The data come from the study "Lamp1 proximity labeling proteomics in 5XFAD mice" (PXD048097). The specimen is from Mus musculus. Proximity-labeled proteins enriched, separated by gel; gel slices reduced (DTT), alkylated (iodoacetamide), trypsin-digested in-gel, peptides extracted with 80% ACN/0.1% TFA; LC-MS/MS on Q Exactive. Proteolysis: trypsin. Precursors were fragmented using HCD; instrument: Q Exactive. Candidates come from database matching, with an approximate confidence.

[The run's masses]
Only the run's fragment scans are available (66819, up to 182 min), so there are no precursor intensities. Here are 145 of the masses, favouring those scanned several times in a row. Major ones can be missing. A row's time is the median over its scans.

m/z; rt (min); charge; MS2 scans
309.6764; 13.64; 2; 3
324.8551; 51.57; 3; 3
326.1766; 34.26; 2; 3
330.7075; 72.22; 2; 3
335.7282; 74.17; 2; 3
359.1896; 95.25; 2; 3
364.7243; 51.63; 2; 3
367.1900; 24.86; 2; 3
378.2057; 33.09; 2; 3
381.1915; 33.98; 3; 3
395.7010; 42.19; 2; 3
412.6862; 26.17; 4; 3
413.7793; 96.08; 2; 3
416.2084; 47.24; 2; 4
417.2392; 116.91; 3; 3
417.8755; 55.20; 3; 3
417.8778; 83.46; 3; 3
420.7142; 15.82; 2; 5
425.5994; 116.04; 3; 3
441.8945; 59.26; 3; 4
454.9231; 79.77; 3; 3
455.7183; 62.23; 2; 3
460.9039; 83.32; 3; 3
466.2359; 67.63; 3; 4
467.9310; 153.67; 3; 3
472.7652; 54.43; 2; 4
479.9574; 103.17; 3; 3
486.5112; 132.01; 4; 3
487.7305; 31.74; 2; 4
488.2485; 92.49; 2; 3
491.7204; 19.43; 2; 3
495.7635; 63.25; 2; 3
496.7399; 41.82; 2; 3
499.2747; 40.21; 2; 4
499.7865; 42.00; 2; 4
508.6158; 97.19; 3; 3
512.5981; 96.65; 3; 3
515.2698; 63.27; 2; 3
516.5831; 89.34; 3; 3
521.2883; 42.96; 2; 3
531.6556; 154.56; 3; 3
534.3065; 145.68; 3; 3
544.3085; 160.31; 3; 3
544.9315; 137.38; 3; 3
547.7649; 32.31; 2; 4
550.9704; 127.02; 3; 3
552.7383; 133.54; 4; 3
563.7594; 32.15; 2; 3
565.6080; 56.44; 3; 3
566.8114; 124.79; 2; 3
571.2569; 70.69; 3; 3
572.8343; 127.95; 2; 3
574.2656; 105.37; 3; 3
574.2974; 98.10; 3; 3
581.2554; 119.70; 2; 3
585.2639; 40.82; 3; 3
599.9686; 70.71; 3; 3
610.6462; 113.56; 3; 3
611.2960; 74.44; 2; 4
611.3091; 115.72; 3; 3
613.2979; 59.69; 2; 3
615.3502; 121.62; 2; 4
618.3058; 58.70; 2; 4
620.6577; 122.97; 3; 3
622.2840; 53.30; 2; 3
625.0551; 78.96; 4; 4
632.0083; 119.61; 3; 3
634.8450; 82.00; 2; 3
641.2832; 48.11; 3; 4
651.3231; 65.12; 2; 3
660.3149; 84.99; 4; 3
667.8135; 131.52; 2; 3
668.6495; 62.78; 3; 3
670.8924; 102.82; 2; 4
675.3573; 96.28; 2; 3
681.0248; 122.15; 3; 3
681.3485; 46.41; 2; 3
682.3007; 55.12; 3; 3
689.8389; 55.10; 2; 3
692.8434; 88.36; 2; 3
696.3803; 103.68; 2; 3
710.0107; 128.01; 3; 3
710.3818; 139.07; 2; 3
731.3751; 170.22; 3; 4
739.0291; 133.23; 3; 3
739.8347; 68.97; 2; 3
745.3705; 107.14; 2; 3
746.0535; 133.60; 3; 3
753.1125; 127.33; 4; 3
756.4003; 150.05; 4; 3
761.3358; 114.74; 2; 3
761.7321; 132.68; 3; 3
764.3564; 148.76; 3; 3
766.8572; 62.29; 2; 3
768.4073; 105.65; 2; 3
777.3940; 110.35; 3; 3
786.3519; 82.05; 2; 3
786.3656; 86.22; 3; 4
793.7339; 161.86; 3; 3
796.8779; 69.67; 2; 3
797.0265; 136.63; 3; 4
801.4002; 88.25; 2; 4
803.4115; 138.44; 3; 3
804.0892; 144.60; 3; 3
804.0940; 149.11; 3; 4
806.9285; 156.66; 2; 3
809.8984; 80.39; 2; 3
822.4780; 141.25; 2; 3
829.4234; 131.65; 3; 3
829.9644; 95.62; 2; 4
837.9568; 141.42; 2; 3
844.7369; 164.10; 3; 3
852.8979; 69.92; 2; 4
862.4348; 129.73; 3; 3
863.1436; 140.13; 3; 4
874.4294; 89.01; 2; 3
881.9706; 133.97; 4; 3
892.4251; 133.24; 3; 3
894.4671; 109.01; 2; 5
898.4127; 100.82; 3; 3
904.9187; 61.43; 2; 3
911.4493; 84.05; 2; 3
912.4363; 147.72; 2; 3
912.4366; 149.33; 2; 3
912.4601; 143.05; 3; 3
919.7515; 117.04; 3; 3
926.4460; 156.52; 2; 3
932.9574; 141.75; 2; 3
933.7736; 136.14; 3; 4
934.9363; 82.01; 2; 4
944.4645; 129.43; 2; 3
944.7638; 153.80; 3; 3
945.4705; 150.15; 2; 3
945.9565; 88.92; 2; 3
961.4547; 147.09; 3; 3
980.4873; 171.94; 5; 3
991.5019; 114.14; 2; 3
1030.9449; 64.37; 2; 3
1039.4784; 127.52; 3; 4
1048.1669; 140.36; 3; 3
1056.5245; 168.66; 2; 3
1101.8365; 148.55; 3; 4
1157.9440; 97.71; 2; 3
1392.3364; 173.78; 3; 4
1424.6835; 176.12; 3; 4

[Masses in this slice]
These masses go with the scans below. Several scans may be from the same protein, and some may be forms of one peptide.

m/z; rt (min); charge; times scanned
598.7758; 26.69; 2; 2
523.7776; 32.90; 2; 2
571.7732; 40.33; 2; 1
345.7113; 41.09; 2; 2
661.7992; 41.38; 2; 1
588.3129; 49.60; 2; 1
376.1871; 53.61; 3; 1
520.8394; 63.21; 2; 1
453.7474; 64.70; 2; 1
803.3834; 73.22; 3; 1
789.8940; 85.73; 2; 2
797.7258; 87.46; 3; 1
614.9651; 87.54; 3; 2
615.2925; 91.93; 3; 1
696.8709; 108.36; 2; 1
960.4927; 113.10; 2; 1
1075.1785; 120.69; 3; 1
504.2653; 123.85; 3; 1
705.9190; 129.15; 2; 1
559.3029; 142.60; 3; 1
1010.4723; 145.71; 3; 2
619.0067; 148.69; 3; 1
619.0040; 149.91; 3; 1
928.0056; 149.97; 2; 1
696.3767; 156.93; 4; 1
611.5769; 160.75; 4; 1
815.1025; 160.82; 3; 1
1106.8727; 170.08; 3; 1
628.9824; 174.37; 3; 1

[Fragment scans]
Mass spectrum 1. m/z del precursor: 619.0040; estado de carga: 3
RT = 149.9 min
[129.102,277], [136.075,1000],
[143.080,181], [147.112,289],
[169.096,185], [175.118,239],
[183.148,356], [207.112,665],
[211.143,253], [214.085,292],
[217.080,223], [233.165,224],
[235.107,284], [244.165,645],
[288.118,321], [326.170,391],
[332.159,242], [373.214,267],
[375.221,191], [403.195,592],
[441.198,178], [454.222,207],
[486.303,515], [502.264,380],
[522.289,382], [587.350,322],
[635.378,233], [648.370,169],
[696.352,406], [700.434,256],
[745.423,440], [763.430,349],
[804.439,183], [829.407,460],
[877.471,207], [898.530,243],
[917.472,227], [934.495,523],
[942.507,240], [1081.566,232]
Likeliest peptide: AAVDPIDFPLAPAYAVPK - 90%
Fragment assignments: 129.102 y1-H2O, 136.075 imm Y, 143.080 b2, 147.112 y1, 244.165 y2, 326.170 int(DPI), 332.159 int(PAY), 373.214 y7^2, 403.195 int(APAY), 441.198 int(DPID), 454.222 b5, 502.264 int(PAYAV), 648.370 y6, 745.423 y7, 829.407 b8

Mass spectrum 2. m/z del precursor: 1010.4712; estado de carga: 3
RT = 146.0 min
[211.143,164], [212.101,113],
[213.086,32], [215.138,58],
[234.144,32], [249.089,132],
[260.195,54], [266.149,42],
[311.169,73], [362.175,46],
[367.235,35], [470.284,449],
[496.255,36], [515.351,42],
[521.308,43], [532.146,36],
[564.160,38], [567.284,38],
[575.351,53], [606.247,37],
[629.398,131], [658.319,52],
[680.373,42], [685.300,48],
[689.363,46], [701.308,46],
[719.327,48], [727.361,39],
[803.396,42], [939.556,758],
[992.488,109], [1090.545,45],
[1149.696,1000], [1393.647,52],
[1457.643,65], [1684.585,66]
Likeliest peptide: TM(+15.99)LEDLGM(+15.99)DDEGDDDPVPLPNVNAAILK - 90%
Fragment assignments: 211.143 int(PL), 212.101 int(PN), 213.086 int(DP), 249.089 b2, 260.195 y2, 311.169 int(PNV), 362.175 b3, 470.284 y9^2, 515.351 y5, 521.308 int(PLPNV), 567.284 int(PNVNAA), 575.351 y11^2, 606.247 b5, 629.398 y6, 701.308 b6-H2O, 719.327 b6, 939.556 y9, 1149.696 y11, 1684.585 b15

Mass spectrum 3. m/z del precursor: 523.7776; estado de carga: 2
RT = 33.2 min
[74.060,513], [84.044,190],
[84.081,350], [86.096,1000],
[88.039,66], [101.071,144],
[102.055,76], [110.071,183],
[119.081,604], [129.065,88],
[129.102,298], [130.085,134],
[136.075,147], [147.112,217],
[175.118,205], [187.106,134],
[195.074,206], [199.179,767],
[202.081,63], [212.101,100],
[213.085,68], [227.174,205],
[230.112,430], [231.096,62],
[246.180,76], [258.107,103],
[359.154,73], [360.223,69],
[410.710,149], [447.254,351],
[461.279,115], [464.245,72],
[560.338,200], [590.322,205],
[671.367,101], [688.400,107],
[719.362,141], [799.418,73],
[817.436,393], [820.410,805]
Likeliest peptide: TQEQISNVK - 99%
Fragment assignments: 74.060 a1, 84.044 imm E-H2O, 84.081 imm K-NH3, 86.096 imm L/I, 101.071 imm Q, 102.055 imm E, 129.102 y1-H2O, 130.085 y1-NH3, 147.112 y1, 202.081 int(SN), 212.101 b2-H2O, 213.085 b2-NH3, 230.112 b2, 246.180 y2, 258.107 int(QE), 359.154 b3, 360.223 y3, 447.254 y4, 464.245 y8-H2O^2, 560.338 y5, 671.367 y6-NH3, 688.400 y6, 817.436 y7
Probably co-isolated: LITEEASKR/2 at m/z 523.80, with 175.118 y1, 227.174 b2, 461.279 y4, 590.322 y5, 719.362 y6, 820.410 y7

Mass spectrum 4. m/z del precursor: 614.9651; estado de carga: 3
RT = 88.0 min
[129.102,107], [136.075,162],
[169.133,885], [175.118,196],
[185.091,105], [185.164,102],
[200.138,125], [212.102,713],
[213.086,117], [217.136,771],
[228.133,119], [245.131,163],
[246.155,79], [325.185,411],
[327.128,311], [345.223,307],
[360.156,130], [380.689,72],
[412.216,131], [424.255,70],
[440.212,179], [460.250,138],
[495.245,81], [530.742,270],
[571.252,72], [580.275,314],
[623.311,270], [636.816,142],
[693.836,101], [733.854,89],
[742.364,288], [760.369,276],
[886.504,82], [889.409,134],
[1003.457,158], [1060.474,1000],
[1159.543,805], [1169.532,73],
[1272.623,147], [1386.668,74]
Likeliest peptide: IMDPNIVGNEHYDVAR - 99%
Fragment assignments: 136.075 imm Y, 175.118 y1, 185.091 int(DP-CO), 200.138 int(NI-CO), 212.102 int(PN), 213.086 int(DP), 217.136 a2, 228.133 int(NI), 245.131 b2, 246.155 y2, 325.185 int(PNI), 327.128 int(DPN), 345.223 y3, 360.156 b3, 380.689 y6^2, 424.255 int(PNIV), 440.212 int(DPNI), 460.250 y4, 495.245 y13^3, 530.742 y9^2, 571.252 b5, 580.275 y10^2, 623.311 y5, 636.816 y11^2, 693.836 y12^2, 733.854 y13-NH3^2, 742.364 y13^2, 760.369 y6, 889.409 y7, 1003.457 y8, 1060.474 y9, 1159.543 y10, 1272.623 y11, 1386.668 y12

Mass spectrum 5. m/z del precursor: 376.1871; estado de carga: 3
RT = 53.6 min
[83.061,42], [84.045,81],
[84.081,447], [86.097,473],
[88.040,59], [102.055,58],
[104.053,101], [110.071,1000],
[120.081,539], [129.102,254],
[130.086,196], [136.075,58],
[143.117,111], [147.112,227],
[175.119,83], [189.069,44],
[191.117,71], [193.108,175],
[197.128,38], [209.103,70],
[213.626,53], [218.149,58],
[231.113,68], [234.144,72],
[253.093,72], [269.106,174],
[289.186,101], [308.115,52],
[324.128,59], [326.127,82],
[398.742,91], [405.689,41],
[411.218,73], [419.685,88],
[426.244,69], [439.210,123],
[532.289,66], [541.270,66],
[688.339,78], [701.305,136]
Likeliest peptide: HMGLFDHAAK - 99%
Fragment assignments: 84.081 imm K-NH3, 86.097 imm L/I, 88.040 imm D, 104.053 imm M, 110.071 imm H, 120.081 imm F, 129.102 y1-H2O, 130.086 y1-NH3, 147.112 y1, 189.069 int(MG), 209.103 int(HA), 213.626 y4^2, 218.149 y2, 253.093 int(DH), 269.106 b2, 289.186 y3, 308.115 b3-H2O, 324.128 int(DHA), 326.127 b3, 411.218 a4, 419.685 b7^2, 426.244 y4, 439.210 b4, 541.270 y5, 688.339 y6, 701.305 b6

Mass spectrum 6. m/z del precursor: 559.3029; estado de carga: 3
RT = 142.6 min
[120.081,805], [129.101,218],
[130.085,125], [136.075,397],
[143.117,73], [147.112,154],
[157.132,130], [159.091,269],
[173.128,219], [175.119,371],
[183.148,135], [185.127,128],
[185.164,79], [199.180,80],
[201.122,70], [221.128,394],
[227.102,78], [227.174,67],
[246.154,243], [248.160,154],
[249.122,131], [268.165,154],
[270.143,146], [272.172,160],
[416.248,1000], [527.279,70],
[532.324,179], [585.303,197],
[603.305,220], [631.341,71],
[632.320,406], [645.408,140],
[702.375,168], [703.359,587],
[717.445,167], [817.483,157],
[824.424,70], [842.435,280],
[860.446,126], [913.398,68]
Likeliest peptide: TPIGSFLGSLASQ(+0.98)PATK - 85%
Fragment assignments: 120.081 imm F, 129.101 y1-H2O, 130.085 y1-NH3, 147.112 y1, 157.132 int(LA-CO), 173.128 int(SL-CO), 185.127 int(LA), 201.122 int(SL), 227.102 int(Q(+0.98)P), 248.160 y2, 268.165 int(PIG), 270.143 int(PAT), 416.248 y4, 527.279 y5-H2O, 585.303 b6-H2O, 603.305 b6, 632.320 y6, 703.359 y7, 842.435 b9-H2O, 860.446 b9

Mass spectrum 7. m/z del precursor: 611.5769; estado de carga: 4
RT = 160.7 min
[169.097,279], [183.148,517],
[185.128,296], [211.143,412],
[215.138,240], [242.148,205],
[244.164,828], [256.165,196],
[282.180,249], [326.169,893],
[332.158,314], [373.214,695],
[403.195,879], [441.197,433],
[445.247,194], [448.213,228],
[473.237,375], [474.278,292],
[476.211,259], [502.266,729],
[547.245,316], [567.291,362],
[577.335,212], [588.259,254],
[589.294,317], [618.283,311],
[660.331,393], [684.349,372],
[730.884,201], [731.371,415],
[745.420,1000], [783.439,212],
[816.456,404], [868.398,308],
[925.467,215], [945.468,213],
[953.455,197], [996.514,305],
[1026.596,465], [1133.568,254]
Compared with scan 1, the neutral mass is about 588.29 Da heavier. Recurring here: scan 1's y2, y7 and y7^2. Shifted by that mass: that scan's b2 to 731.371 (b8 here).
Likeliest peptide: IAAFADAAVDPIDFPLAPAYAVPK - 99%
Fragment assignments: 185.128 b2, 242.148 int(AAV), 244.164 y2, 256.165 b3, 282.180 int(PLA), 326.169 int(DPI), 332.158 int(PAY), 373.214 y7^2, 403.195 int(APAY), 441.197 int(DPID), 473.237 int(PIDF), 502.266 int(PAYAV), 577.335 y5, 589.294 b6, 660.331 b7, 731.371 b8, 745.420 y7, 816.456 y8, 945.468 b10, 1026.596 y10

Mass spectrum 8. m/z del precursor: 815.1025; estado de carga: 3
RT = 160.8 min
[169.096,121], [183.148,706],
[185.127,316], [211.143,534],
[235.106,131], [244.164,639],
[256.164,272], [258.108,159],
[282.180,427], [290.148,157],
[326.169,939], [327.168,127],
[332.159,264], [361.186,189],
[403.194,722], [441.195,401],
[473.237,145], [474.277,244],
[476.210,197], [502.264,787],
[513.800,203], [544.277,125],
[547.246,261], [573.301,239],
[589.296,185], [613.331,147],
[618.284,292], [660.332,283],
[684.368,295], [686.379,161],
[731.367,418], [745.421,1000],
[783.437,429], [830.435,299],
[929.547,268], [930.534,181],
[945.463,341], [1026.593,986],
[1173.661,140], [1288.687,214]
Same neutral mass as scan 7, at another charge and at about the same time. The peaks in common include that scan's b3, b6, b7, b8, b10, y2, y7 and y10.
Likeliest peptide: IAAFADAAVDPIDFPLAPAYAVPK - 99%
Fragment assignments: 169.096 int(AP), 183.148 int(PI-CO), 185.127 b2, 211.143 int(PI), 235.106 int(AY), 244.164 y2, 256.164 b3, 258.108 int(ADA), 282.180 int(PLA), 290.148 int(AAF), 326.169 int(DPI), 332.159 int(PAY), 361.186 int(AAFA), 403.194 int(APAY), 441.195 int(DPID), 473.237 int(PIDF), 502.264 int(PAYAV), 513.800 y10^2, 589.296 b6, 613.331 int(PLAPAY), 660.332 b7, 731.367 b8, 745.421 y7, 830.435 b9, 929.547 y9, 945.463 b10, 1026.593 y10, 1173.661 y11, 1288.687 y12

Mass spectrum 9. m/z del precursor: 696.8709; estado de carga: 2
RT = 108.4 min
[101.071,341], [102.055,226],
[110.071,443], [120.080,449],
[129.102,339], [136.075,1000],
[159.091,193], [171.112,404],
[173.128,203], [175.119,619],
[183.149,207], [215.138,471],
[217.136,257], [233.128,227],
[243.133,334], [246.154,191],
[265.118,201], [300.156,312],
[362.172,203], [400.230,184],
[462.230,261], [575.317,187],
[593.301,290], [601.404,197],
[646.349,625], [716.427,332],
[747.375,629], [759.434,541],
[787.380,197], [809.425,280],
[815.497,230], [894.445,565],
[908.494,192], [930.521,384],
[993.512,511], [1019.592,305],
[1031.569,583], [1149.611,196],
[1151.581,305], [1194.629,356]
Likeliest peptide: TPYTDVN(+0.98)IVTIR - 99%
Fragment assignments: 136.075 imm Y, 171.112 a2, 175.119 y1, 362.172 b3, 601.404 y5, 646.349 y11^2, 716.427 y6, 815.497 y7, 930.521 y8, 1031.569 y9, 1194.629 y10

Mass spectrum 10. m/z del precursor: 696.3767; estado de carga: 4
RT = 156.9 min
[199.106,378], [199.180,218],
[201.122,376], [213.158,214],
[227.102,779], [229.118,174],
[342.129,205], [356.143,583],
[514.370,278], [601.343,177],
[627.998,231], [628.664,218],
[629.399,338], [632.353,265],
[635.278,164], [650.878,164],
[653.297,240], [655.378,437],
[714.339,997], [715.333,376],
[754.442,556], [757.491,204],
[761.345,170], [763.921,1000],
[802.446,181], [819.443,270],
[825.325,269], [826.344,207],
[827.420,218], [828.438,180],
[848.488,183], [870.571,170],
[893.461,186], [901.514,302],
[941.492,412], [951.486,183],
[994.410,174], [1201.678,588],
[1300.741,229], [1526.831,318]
Likeliest peptide: IKNEAVVFPEEPEVSEDLKDLILR - 90%
Fragment assignments: 199.106 int(PE-CO), 201.122 int(EV-CO), 227.102 int(PE), 229.118 int(EV), 356.143 int(PEE), 514.370 y4, 601.343 y10^2, 627.998 y16^3, 629.399 y5, 650.878 y11^2, 655.378 b6, 754.442 b7, 757.491 y6, 763.921 y13^2, 819.443 y14-H2O^2, 828.438 y14^2, 870.571 y7, 901.514 b8, 941.492 y16^2, 1201.678 y10, 1300.741 y11, 1526.831 y13

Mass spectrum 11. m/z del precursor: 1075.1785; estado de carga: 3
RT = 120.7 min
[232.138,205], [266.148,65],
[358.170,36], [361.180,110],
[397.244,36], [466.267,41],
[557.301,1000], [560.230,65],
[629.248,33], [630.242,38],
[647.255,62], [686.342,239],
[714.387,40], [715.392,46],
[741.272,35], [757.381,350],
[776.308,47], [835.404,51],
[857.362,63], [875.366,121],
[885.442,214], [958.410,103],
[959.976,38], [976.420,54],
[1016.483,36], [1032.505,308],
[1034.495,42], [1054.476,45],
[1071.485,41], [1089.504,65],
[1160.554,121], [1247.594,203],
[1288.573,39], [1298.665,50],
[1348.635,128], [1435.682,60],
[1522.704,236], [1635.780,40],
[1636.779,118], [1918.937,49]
Likeliest peptide: SDTQQSEVTLSEPSVLSSTSQFQAEPVEGR - 99%
Fragment assignments: 232.138 y2, 358.170 int(TQQ), 361.180 y3, 397.244 int(PSVL), 557.301 y5, 560.230 b5, 629.248 b6-H2O, 630.242 b6-NH3, 647.255 b6, 686.342 y6, 757.381 y7, 776.308 b7, 857.362 b8-H2O, 875.366 b8, 885.442 y8, 958.410 b9-H2O, 959.976 y18^2, 976.420 b9, 1032.505 y9, 1071.485 b10-H2O, 1089.504 b10, 1160.554 y10, 1247.594 y11, 1288.573 b12-NH3, 1348.635 y12, 1435.682 y13, 1522.704 y14, 1635.780 y15, 1918.937 y18

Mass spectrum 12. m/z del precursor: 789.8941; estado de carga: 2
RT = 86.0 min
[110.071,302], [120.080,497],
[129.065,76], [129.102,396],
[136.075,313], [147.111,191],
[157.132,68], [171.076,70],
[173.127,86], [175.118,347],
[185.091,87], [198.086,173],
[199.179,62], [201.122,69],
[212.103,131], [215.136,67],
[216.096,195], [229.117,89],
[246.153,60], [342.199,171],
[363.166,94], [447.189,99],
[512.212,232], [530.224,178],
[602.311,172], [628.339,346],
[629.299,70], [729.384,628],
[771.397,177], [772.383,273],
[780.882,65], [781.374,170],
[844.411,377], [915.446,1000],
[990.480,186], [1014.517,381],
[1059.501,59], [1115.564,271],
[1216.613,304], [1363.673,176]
Likeliest peptide: QSFTTVADTPENLR - 99%
Fragment assignments: 120.080 imm F, 173.127 int(TV-CO), 175.118 y1, 198.086 b2-H2O, 201.122 int(TV), 216.096 b2, 363.166 b3, 447.189 b4-NH3, 628.339 y5, 729.384 y6, 780.882 precursor-H2O^2, 781.374 precursor-NH3^2, 844.411 y7, 915.446 y8, 1014.517 y9, 1115.564 y10, 1216.613 y11, 1363.673 y12

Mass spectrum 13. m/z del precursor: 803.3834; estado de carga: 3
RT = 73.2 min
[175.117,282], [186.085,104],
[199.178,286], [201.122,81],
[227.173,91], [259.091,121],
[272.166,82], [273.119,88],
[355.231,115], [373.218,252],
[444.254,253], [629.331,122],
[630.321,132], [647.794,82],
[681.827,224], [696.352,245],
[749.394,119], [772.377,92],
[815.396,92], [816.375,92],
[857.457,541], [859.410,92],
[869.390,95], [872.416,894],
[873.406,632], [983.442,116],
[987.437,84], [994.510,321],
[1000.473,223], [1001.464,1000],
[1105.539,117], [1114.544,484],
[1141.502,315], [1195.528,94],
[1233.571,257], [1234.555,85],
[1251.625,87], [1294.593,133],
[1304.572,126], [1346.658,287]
Likeliest peptide: EEVKEVYM(+15.99)GNVIQ(+0.98)GGEGQAPTR - 35%; EEVKEVYM(+15.99)GNVIQGGEGQ(+0.98)APTR - 5%
Too few site-determining ions to place the modification firmly.
Fragment assignments under the best match: 175.117 y1, 186.085 int(GQ), 259.091 b2, 373.218 y3, 444.254 y4, 629.331 y6, 647.794 b11^2, 696.352 b6-H2O, 815.396 y8, 859.410 b7-H2O, 872.416 y9, 983.442 y10-H2O, 1001.464 y10, 1114.544 y11, 1195.528 b10, 1294.593 b11

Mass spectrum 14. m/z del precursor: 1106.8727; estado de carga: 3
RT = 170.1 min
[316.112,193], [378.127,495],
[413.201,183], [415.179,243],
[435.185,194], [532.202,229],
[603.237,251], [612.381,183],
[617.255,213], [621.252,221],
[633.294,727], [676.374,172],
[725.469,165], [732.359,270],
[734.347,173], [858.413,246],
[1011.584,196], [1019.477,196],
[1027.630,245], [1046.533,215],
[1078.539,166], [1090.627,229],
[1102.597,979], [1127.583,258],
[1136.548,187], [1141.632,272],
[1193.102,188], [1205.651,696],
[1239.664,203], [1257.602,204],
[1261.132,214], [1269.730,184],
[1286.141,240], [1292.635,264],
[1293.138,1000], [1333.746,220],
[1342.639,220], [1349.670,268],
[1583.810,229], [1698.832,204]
Likeliest peptide: TAFDDAIAELDTLN(+0.98)EDSYKDSTLIM(+15.99)QLLR - 70%
Fragment assignments: 378.127 int(FDD), 415.179 int(DDAI), 435.185 b4, 532.202 b5-H2O, 603.237 b6-H2O, 612.381 y5-CH4SO, 621.252 b6, 676.374 y5, 725.469 y6-CH4SO, 734.347 b7, 1090.627 y9, 1136.548 y19^2, 1193.102 y20^2, 1205.651 y10, 1257.602 y21^2, 1261.132 y22-CH4SO^2, 1293.138 y22^2, 1333.746 y11, 1349.670 y23^2

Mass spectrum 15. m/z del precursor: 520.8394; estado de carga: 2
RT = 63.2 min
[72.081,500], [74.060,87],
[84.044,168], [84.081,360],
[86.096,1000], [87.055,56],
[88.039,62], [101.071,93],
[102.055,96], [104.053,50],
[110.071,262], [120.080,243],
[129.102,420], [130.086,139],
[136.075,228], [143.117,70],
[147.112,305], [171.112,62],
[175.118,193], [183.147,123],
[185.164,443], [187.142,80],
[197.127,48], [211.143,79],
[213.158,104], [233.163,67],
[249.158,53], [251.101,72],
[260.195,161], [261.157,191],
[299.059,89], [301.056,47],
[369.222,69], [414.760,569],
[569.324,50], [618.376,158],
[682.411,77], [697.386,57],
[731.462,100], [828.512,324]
Likeliest peptide: LVPLKETIK - 99%
Fragment assignments: 72.081 imm V, 74.060 imm T, 84.044 imm E-H2O, 84.081 imm K-NH3, 86.096 imm L/I, 102.055 imm E, 129.102 y1-H2O, 130.086 y1-NH3, 147.112 y1, 183.147 int(PL-CO), 185.164 a2, 197.127 int(VP), 211.143 int(PL), 213.158 b2, 260.195 y2, 414.760 y7^2, 569.324 int(PLKET), 618.376 y5, 682.411 int(PLKETI), 731.462 y6, 828.512 y7

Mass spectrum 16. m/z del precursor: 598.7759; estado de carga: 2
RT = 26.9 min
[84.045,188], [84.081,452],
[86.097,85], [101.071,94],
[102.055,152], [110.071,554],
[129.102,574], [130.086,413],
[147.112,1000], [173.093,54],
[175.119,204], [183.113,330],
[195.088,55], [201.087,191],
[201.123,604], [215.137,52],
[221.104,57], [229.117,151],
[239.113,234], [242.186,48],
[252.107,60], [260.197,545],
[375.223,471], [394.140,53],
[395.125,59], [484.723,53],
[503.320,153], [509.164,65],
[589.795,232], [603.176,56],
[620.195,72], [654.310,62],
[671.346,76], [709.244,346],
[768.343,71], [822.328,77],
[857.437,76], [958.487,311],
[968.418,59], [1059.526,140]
Likeliest peptide: EVAENC(+47.98)KDIK - 90%
Fragment assignments: 84.045 imm E-H2O, 84.081 imm K-NH3, 86.097 imm L/I, 102.055 a1, 129.102 y1-H2O, 130.086 y1-NH3, 147.112 y1, 173.093 int(AE-CO), 201.087 int(AE), 201.123 a2, 229.117 b2, 242.186 y2-H2O, 260.197 y2, 375.223 y3, 394.140 int(NC(+47.98)K), 395.125 int(C(+47.98)KD), 484.723 y8^2, 503.320 y4, 509.164 int(NC(+47.98)KD), 654.310 y5, 768.343 y6, 822.328 b7, 968.418 y8

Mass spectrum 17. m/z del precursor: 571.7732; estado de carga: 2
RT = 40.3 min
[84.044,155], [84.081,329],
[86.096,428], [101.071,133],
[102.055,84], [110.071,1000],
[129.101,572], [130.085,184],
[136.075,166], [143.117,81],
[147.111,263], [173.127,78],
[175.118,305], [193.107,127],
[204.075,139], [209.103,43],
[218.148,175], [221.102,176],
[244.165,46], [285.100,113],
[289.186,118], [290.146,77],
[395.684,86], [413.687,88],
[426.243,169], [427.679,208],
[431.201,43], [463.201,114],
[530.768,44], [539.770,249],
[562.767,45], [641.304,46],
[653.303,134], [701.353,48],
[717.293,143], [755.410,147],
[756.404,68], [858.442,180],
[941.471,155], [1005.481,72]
Against scan 5, the neutral mass is about 15.99 Da heavier. Shared peaks include scan 5's y1, y2, y3 and y4. Shifted by that mass, divided by the ion's charge: that scan's b2 to 285.100, b6 to 717.293, b7^2 to 427.679.
Likeliest peptide: HM(+15.99)GLFDHAAK - 99%
Fragment assignments: 84.081 imm K-NH3, 86.096 imm L/I, 110.071 imm H, 129.101 y1-H2O, 130.085 y1-NH3, 147.111 y1, 209.103 int(HA), 218.148 y2, 221.102 b2-CH4SO, 285.100 b2, 289.186 y3, 426.243 y4, 427.679 b7^2, 463.201 b8^2, 539.770 precursor-CH4SO^2, 562.767 precursor-H2O^2, 653.303 b6-CH4SO, 717.293 b6, 858.442 y8, 1005.481 y9

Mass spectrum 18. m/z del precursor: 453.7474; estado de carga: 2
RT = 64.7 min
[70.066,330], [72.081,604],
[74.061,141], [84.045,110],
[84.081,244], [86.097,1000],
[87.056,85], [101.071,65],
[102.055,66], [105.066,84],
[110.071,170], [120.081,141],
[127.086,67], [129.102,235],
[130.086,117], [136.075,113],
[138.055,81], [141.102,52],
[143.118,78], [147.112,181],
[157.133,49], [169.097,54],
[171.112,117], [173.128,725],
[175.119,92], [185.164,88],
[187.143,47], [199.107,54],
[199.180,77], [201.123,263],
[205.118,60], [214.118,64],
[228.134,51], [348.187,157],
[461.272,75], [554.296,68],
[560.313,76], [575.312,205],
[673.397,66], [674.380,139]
Likeliest peptide: LSGKSETGK - 55%
Fragment assignments: 74.061 imm T, 84.045 imm E-H2O, 84.081 imm K-NH3, 86.097 imm L/I, 102.055 imm E, 129.102 y1-H2O, 130.086 y1-NH3, 147.112 y1, 173.128 a2, 201.123 b2, 228.134 b5-H2O^2

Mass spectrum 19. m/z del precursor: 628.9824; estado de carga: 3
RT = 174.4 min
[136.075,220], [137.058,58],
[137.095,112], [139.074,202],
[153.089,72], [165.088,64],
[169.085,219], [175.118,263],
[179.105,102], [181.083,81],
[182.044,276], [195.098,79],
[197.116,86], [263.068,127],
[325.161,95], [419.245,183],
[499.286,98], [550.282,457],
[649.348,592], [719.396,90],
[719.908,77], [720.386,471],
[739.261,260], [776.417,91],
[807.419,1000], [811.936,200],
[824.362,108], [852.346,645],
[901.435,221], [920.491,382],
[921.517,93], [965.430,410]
Likeliest peptide: unidentified

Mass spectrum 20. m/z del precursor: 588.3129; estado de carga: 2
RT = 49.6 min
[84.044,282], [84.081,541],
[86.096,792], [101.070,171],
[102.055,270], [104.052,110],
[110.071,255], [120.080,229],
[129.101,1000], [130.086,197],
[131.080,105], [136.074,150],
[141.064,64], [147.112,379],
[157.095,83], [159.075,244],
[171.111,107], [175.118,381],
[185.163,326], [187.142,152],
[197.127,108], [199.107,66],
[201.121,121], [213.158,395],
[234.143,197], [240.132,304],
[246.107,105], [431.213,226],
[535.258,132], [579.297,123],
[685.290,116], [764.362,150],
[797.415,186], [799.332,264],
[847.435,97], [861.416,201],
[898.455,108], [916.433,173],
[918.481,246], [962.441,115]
Likeliest peptide: EKAEEELLSK - 85%
Fragment assignments: 84.044 imm E-H2O, 84.081 imm K-NH3, 86.096 imm L/I, 102.055 a1, 129.101 y1-H2O, 130.086 y1-NH3, 147.112 y1, 234.143 y2, 240.132 b2-H2O, 579.297 precursor-H2O^2, 847.435 y7, 918.481 y8

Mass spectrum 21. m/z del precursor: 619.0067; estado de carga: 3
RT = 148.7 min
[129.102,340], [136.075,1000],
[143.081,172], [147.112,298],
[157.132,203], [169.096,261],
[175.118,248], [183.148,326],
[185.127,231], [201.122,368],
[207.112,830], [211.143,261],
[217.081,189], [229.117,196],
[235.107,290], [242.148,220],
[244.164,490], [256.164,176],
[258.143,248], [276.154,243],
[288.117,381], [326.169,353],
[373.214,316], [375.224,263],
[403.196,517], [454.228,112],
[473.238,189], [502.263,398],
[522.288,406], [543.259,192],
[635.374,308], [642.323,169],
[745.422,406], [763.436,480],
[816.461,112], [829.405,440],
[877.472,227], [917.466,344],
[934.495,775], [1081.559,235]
The same precursor as scan 1. The peaks in common include that scan's b2, b5, b8, y1, y2, y7 and y7^2.
Likeliest peptide: AAVDPIDFPLAPAYAVPK - 90%
Fragment assignments: 129.102 y1-H2O, 136.075 imm Y, 143.081 b2, 147.112 y1, 242.148 b3, 244.164 y2, 326.169 int(DPI), 373.214 y7^2, 403.196 int(APAY), 454.228 b5, 473.238 int(PIDF), 502.263 int(PAYAV), 745.422 y7, 816.461 y8, 829.405 b8

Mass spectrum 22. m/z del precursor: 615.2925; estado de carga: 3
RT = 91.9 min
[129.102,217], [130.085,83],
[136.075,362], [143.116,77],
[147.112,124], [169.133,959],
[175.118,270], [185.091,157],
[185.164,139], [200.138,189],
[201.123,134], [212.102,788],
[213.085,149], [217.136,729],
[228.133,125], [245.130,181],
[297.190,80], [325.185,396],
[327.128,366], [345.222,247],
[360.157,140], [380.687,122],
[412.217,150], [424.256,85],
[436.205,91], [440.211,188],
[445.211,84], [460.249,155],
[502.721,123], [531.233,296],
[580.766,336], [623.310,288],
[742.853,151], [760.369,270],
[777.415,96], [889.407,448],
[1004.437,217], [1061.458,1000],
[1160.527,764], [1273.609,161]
Relative to scan 4, this peptide measures about 0.98 Da heavier. Recurring here: scan 4's b3, y1, y3, y4, y5, y6, y6^2 and y7. Shifted by that mass, divided by the ion's charge: scan 4's y8 to 1004.437, y9 to 1061.458, y9^2 to 531.233, y10 to 1160.527, y10^2 to 580.766.
Likeliest peptide: IMDPNIVGN(+0.98)EHYDVAR - 99%
Fragment assignments: 136.075 imm Y, 175.118 y1, 185.091 int(DP-CO), 200.138 int(NI-CO), 212.102 int(PN), 213.085 int(DP), 217.136 a2, 228.133 int(NI), 245.130 b2, 325.185 int(PNI), 327.128 int(DPN), 345.222 y3, 360.157 b3, 380.687 y6^2, 424.256 int(PNIV), 436.205 y7-H2O^2, 440.211 int(DPNI), 445.211 y7^2, 460.249 y4, 502.721 y8^2, 531.233 y9^2, 580.766 y10^2, 623.310 y5, 742.853 y13^2, 760.369 y6, 889.407 y7, 1004.437 y8, 1061.458 y9, 1160.527 y10, 1273.609 y11

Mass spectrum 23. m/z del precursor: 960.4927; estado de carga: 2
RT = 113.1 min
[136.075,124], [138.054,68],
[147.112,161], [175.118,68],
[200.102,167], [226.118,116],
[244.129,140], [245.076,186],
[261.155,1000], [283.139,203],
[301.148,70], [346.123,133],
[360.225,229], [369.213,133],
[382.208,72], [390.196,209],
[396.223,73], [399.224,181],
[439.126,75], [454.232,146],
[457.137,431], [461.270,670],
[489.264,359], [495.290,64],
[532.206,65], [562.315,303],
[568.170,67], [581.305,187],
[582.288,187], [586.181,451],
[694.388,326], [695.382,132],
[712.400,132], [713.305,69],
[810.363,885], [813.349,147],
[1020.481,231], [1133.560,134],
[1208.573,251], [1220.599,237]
Likeliest peptide: QATLGAGLPISTPC(+47.98)TTVNK - 90%
Fragment assignments: 147.112 y1, 200.102 b2, 244.129 y2-NH3, 261.155 y2, 283.139 b3-H2O, 301.148 b3, 360.225 y3, 396.223 b4-H2O, 399.224 int(PIST), 454.232 b5-NH3, 461.270 y4, 562.315 y5, 581.305 b7-H2O, 582.288 b7-NH3, 694.388 b8-H2O, 712.400 b8, 713.305 y6, 810.363 y7, 1208.573 y11

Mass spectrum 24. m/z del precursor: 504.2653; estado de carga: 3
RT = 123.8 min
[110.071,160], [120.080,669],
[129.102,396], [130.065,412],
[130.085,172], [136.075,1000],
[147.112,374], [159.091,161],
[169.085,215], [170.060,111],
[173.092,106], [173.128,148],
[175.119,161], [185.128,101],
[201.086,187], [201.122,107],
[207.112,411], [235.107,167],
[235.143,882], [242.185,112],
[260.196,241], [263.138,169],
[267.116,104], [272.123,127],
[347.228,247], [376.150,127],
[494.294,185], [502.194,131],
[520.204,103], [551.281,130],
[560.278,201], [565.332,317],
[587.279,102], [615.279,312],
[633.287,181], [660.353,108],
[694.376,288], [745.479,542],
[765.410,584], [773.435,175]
Likeliest peptide: EKDM(+15.99)LLAEAFSLK - 99%
Fragment assignments: 120.080 imm F, 129.102 y1-H2O, 130.085 y1-NH3, 147.112 y1, 242.185 y2-H2O, 260.196 y2, 272.123 int(AEA), 347.228 y3, 376.150 int(DM(+15.99)L), 494.294 y4, 502.194 b4-H2O, 520.204 b4, 565.332 y5, 615.279 b5-H2O, 633.287 b5, 694.376 y6, 765.410 y7

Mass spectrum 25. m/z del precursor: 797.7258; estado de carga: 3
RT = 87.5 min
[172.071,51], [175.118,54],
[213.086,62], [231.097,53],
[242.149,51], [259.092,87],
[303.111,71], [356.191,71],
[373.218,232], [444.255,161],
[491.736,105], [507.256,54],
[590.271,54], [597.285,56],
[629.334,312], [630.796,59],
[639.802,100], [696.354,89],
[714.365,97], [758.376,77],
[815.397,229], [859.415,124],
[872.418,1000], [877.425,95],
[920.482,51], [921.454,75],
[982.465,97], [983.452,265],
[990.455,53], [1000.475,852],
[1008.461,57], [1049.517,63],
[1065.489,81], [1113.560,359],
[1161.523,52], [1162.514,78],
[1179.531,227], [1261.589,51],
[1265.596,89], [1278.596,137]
Likeliest peptide: EEVKEVYMGNVIQGGEGQAPTR - 99%
Fragment assignments: 172.071 int(GN), 175.118 y1, 231.097 a2, 242.149 int(IQ), 259.092 b2, 303.111 int(MGN), 356.191 y3-NH3, 373.218 y3, 444.255 y4, 491.736 y10-H2O^2, 590.271 b10^2, 597.285 b5-H2O, 629.334 y6, 630.796 b11-H2O^2, 639.802 b11^2, 714.365 b6, 758.376 y7, 815.397 y8, 859.415 b7-H2O, 872.418 y9, 877.425 b7, 982.465 y10-H2O, 983.452 y10-NH3, 990.455 b8-H2O, 1000.475 y10, 1008.461 b8, 1065.489 b9, 1113.560 y11, 1161.523 b10-H2O, 1162.514 b10-NH3, 1179.531 b10, 1278.596 b11

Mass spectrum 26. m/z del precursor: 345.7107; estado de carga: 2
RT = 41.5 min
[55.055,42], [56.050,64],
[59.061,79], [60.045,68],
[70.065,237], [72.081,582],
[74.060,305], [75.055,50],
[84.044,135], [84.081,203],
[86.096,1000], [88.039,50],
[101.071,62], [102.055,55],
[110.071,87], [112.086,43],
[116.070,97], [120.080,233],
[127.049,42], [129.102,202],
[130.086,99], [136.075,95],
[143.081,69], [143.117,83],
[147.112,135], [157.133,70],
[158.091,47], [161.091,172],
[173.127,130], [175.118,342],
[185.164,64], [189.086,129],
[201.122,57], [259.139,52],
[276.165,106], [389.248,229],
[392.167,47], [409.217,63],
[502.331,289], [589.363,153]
Likeliest peptide: STVGKAK - 50%
Fragment assignments: 60.045 a1, 72.081 imm V, 74.060 imm T, 84.081 imm K-NH3, 129.102 y1-H2O, 130.086 y1-NH3, 147.112 y1, 161.091 a2, 189.086 b2, 201.122 y2-NH3, 502.331 y5

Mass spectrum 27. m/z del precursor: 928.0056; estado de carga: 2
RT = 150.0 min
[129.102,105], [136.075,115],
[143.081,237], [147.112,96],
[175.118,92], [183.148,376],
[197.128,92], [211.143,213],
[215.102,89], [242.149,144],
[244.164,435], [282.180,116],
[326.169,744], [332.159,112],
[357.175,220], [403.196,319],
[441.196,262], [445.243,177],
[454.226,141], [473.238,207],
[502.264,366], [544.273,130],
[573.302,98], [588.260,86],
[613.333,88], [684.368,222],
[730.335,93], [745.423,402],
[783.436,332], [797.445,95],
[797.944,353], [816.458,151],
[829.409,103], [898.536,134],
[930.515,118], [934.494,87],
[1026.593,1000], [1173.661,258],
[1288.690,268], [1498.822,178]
The same neutral mass as scan 21, at another charge. Shared peaks include scan 21's b2, b3, b5, b8, y1, y2, y7 and y8.
Likeliest peptide: AAVDPIDFPLAPAYAVPK - 99%
Fragment assignments: 129.102 y1-H2O, 136.075 imm Y, 143.081 b2, 147.112 y1, 183.148 int(PI-CO), 197.128 int(VP), 211.143 int(PI), 215.102 int(VD), 242.149 b3, 244.164 y2, 282.180 int(PLA), 326.169 int(DPI), 332.159 int(PAY), 357.175 b4, 403.196 int(APAY), 441.196 int(DPID), 454.226 b5, 473.238 int(PIDF), 502.264 int(PAYAV), 613.333 int(PLAPAY), 745.423 y7, 816.458 y8, 829.409 b8, 1026.593 y10, 1173.661 y11, 1288.690 y12, 1498.822 y14

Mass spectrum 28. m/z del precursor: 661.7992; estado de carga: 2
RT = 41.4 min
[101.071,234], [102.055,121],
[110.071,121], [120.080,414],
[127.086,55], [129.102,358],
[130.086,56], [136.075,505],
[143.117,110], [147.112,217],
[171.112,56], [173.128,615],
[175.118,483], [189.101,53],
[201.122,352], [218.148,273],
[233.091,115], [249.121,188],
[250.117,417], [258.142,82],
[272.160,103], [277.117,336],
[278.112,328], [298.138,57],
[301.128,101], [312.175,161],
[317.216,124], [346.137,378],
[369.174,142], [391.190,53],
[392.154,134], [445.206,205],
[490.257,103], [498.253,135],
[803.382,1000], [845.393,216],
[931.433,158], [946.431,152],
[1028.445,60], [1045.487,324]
Likeliest peptide: NYNQPSEVTDR - 99%
Fragment assignments: 101.071 imm Q, 102.055 imm E, 136.075 imm Y, 175.118 y1, 250.117 a2, 278.112 b2, 391.190 y3, 392.154 b3, 490.257 y4, 803.382 y7, 931.433 y8, 1028.445 y9-NH3, 1045.487 y9

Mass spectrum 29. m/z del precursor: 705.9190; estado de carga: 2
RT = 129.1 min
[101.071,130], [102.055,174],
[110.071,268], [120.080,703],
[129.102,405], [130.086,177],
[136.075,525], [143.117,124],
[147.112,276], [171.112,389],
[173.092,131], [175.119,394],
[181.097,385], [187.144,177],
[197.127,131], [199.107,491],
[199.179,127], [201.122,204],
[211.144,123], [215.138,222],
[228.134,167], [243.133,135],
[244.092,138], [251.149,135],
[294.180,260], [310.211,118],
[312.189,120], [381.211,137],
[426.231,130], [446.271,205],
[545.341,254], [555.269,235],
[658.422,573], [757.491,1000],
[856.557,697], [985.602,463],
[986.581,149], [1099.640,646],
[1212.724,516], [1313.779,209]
Likeliest peptide: PTLNEVVIVSAIR - 99%
Fragment assignments: 102.055 imm E, 171.112 a2, 175.119 y1, 181.097 b2-H2O, 187.144 int(TL-CO), 197.127 int(TL-H2O), 199.107 b2, 215.138 int(TL), 228.134 int(LN), 244.092 int(NE), 294.180 b3-H2O, 312.189 b3, 426.231 b4, 446.271 y4, 545.341 y5, 555.269 b5, 658.422 y6, 757.491 y7, 856.557 y8, 985.602 y9, 1099.640 y10, 1212.724 y11, 1313.779 y12

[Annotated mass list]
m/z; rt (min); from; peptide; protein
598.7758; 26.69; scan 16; EVAENC(+47.98)KDIK; Idh3a
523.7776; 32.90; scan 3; TQEQISNVK; Nebl
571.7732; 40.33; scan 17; HM(+15.99)GLFDHAAK; Idh3a
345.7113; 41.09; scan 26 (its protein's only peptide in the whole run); STVGKAK (uncertain); Fnbp1l, if the peptide is right (rests on one peptide)
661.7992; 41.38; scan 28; NYNQPSEVTDR; Camkv
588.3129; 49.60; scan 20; EKAEEELLSK; Map7d2
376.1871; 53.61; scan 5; HMGLFDHAAK; Idh3a
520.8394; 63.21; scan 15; LVPLKETIK; Atp5f1b
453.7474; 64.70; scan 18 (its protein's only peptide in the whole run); LSGKSETGK (uncertain); Usp38, if the peptide is right (rests on one peptide)
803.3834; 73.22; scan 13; EEVKEVYM(+15.99)GNVIQ(+0.98)GGEGQAPTR (only a guess); Acat1, if the peptide is right
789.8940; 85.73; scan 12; QSFTTVADTPENLR; Nebl
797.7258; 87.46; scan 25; EEVKEVYMGNVIQGGEGQAPTR; Acat1
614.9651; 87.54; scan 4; IMDPNIVGNEHYDVAR; Atp5f1b
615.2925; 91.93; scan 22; IMDPNIVGN(+0.98)EHYDVAR; Atp5f1b
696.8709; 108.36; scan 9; TPYTDVN(+0.98)IVTIR; Idh3a
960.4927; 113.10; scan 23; QATLGAGLPISTPC(+47.98)TTVNK; Acat1
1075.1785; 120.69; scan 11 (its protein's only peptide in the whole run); SDTQQSEVTLSEPSVLSSTSQFQAEPVEGR; Ank2 (or a close relative) (rests on one peptide)
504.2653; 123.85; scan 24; EKDM(+15.99)LLAEAFSLK; Myo18a
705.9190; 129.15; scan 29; PTLNEVVIVSAIR; Acat1
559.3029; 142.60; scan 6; TPIGSFLGSLASQ(+0.98)PATK; Acat1
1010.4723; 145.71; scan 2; TM(+15.99)LEDLGM(+15.99)DDEGDDDPVPLPNVNAAILK; Skp1
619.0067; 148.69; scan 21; AAVDPIDFPLAPAYAVPK; Acat1
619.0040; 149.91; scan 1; AAVDPIDFPLAPAYAVPK; Acat1
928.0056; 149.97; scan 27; AAVDPIDFPLAPAYAVPK; Acat1
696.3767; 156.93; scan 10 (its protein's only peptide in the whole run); IKNEAVVFPEEPEVSEDLKDLILR; Camkk1 (rests on one peptide)
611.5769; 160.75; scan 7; IAAFADAAVDPIDFPLAPAYAVPK; Acat1
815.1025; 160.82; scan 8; IAAFADAAVDPIDFPLAPAYAVPK; Acat1
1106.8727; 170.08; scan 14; TAFDDAIAELDTLN(+0.98)EDSYKDSTLIM(+15.99)QLLR (uncertain); Ywhag, if the peptide is right
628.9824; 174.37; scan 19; unknown; -

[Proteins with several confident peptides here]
- Scans 1, 6, 7, 8, 21, 23, 25, 27 and 29: 6 peptides of Acetyl-CoA acetyltransferase, mitochondrial (Acat1, Q8QZT1). These scans cover residues 34-63, 81-121 and 309-332 of its 424 residues. Scan 13 may belong here too.
- Scans 3 and 12: 2 peptides of LIM zinc-binding domain-containing Nebulette (Nebl, Q9DC07). These scans cover residues 60-73 and 113-121 of its 270 residues.
- Scans 4, 15 and 22: 2 peptides of ATP synthase F(1) complex catalytic subunit beta, mitochondrial (Atp5f1b, P56480). These scans cover residues 407-422 and 481-489 of its 529 residues.
- Scans 5, 9, 16 and 17: 3 peptides of Isocitrate dehydrogenase [NAD] subunit alpha, mitochondrial (Idh3a, Q9D6R2). These scans cover residues 135-146, 217-226 and 317-326 of its 366 residues.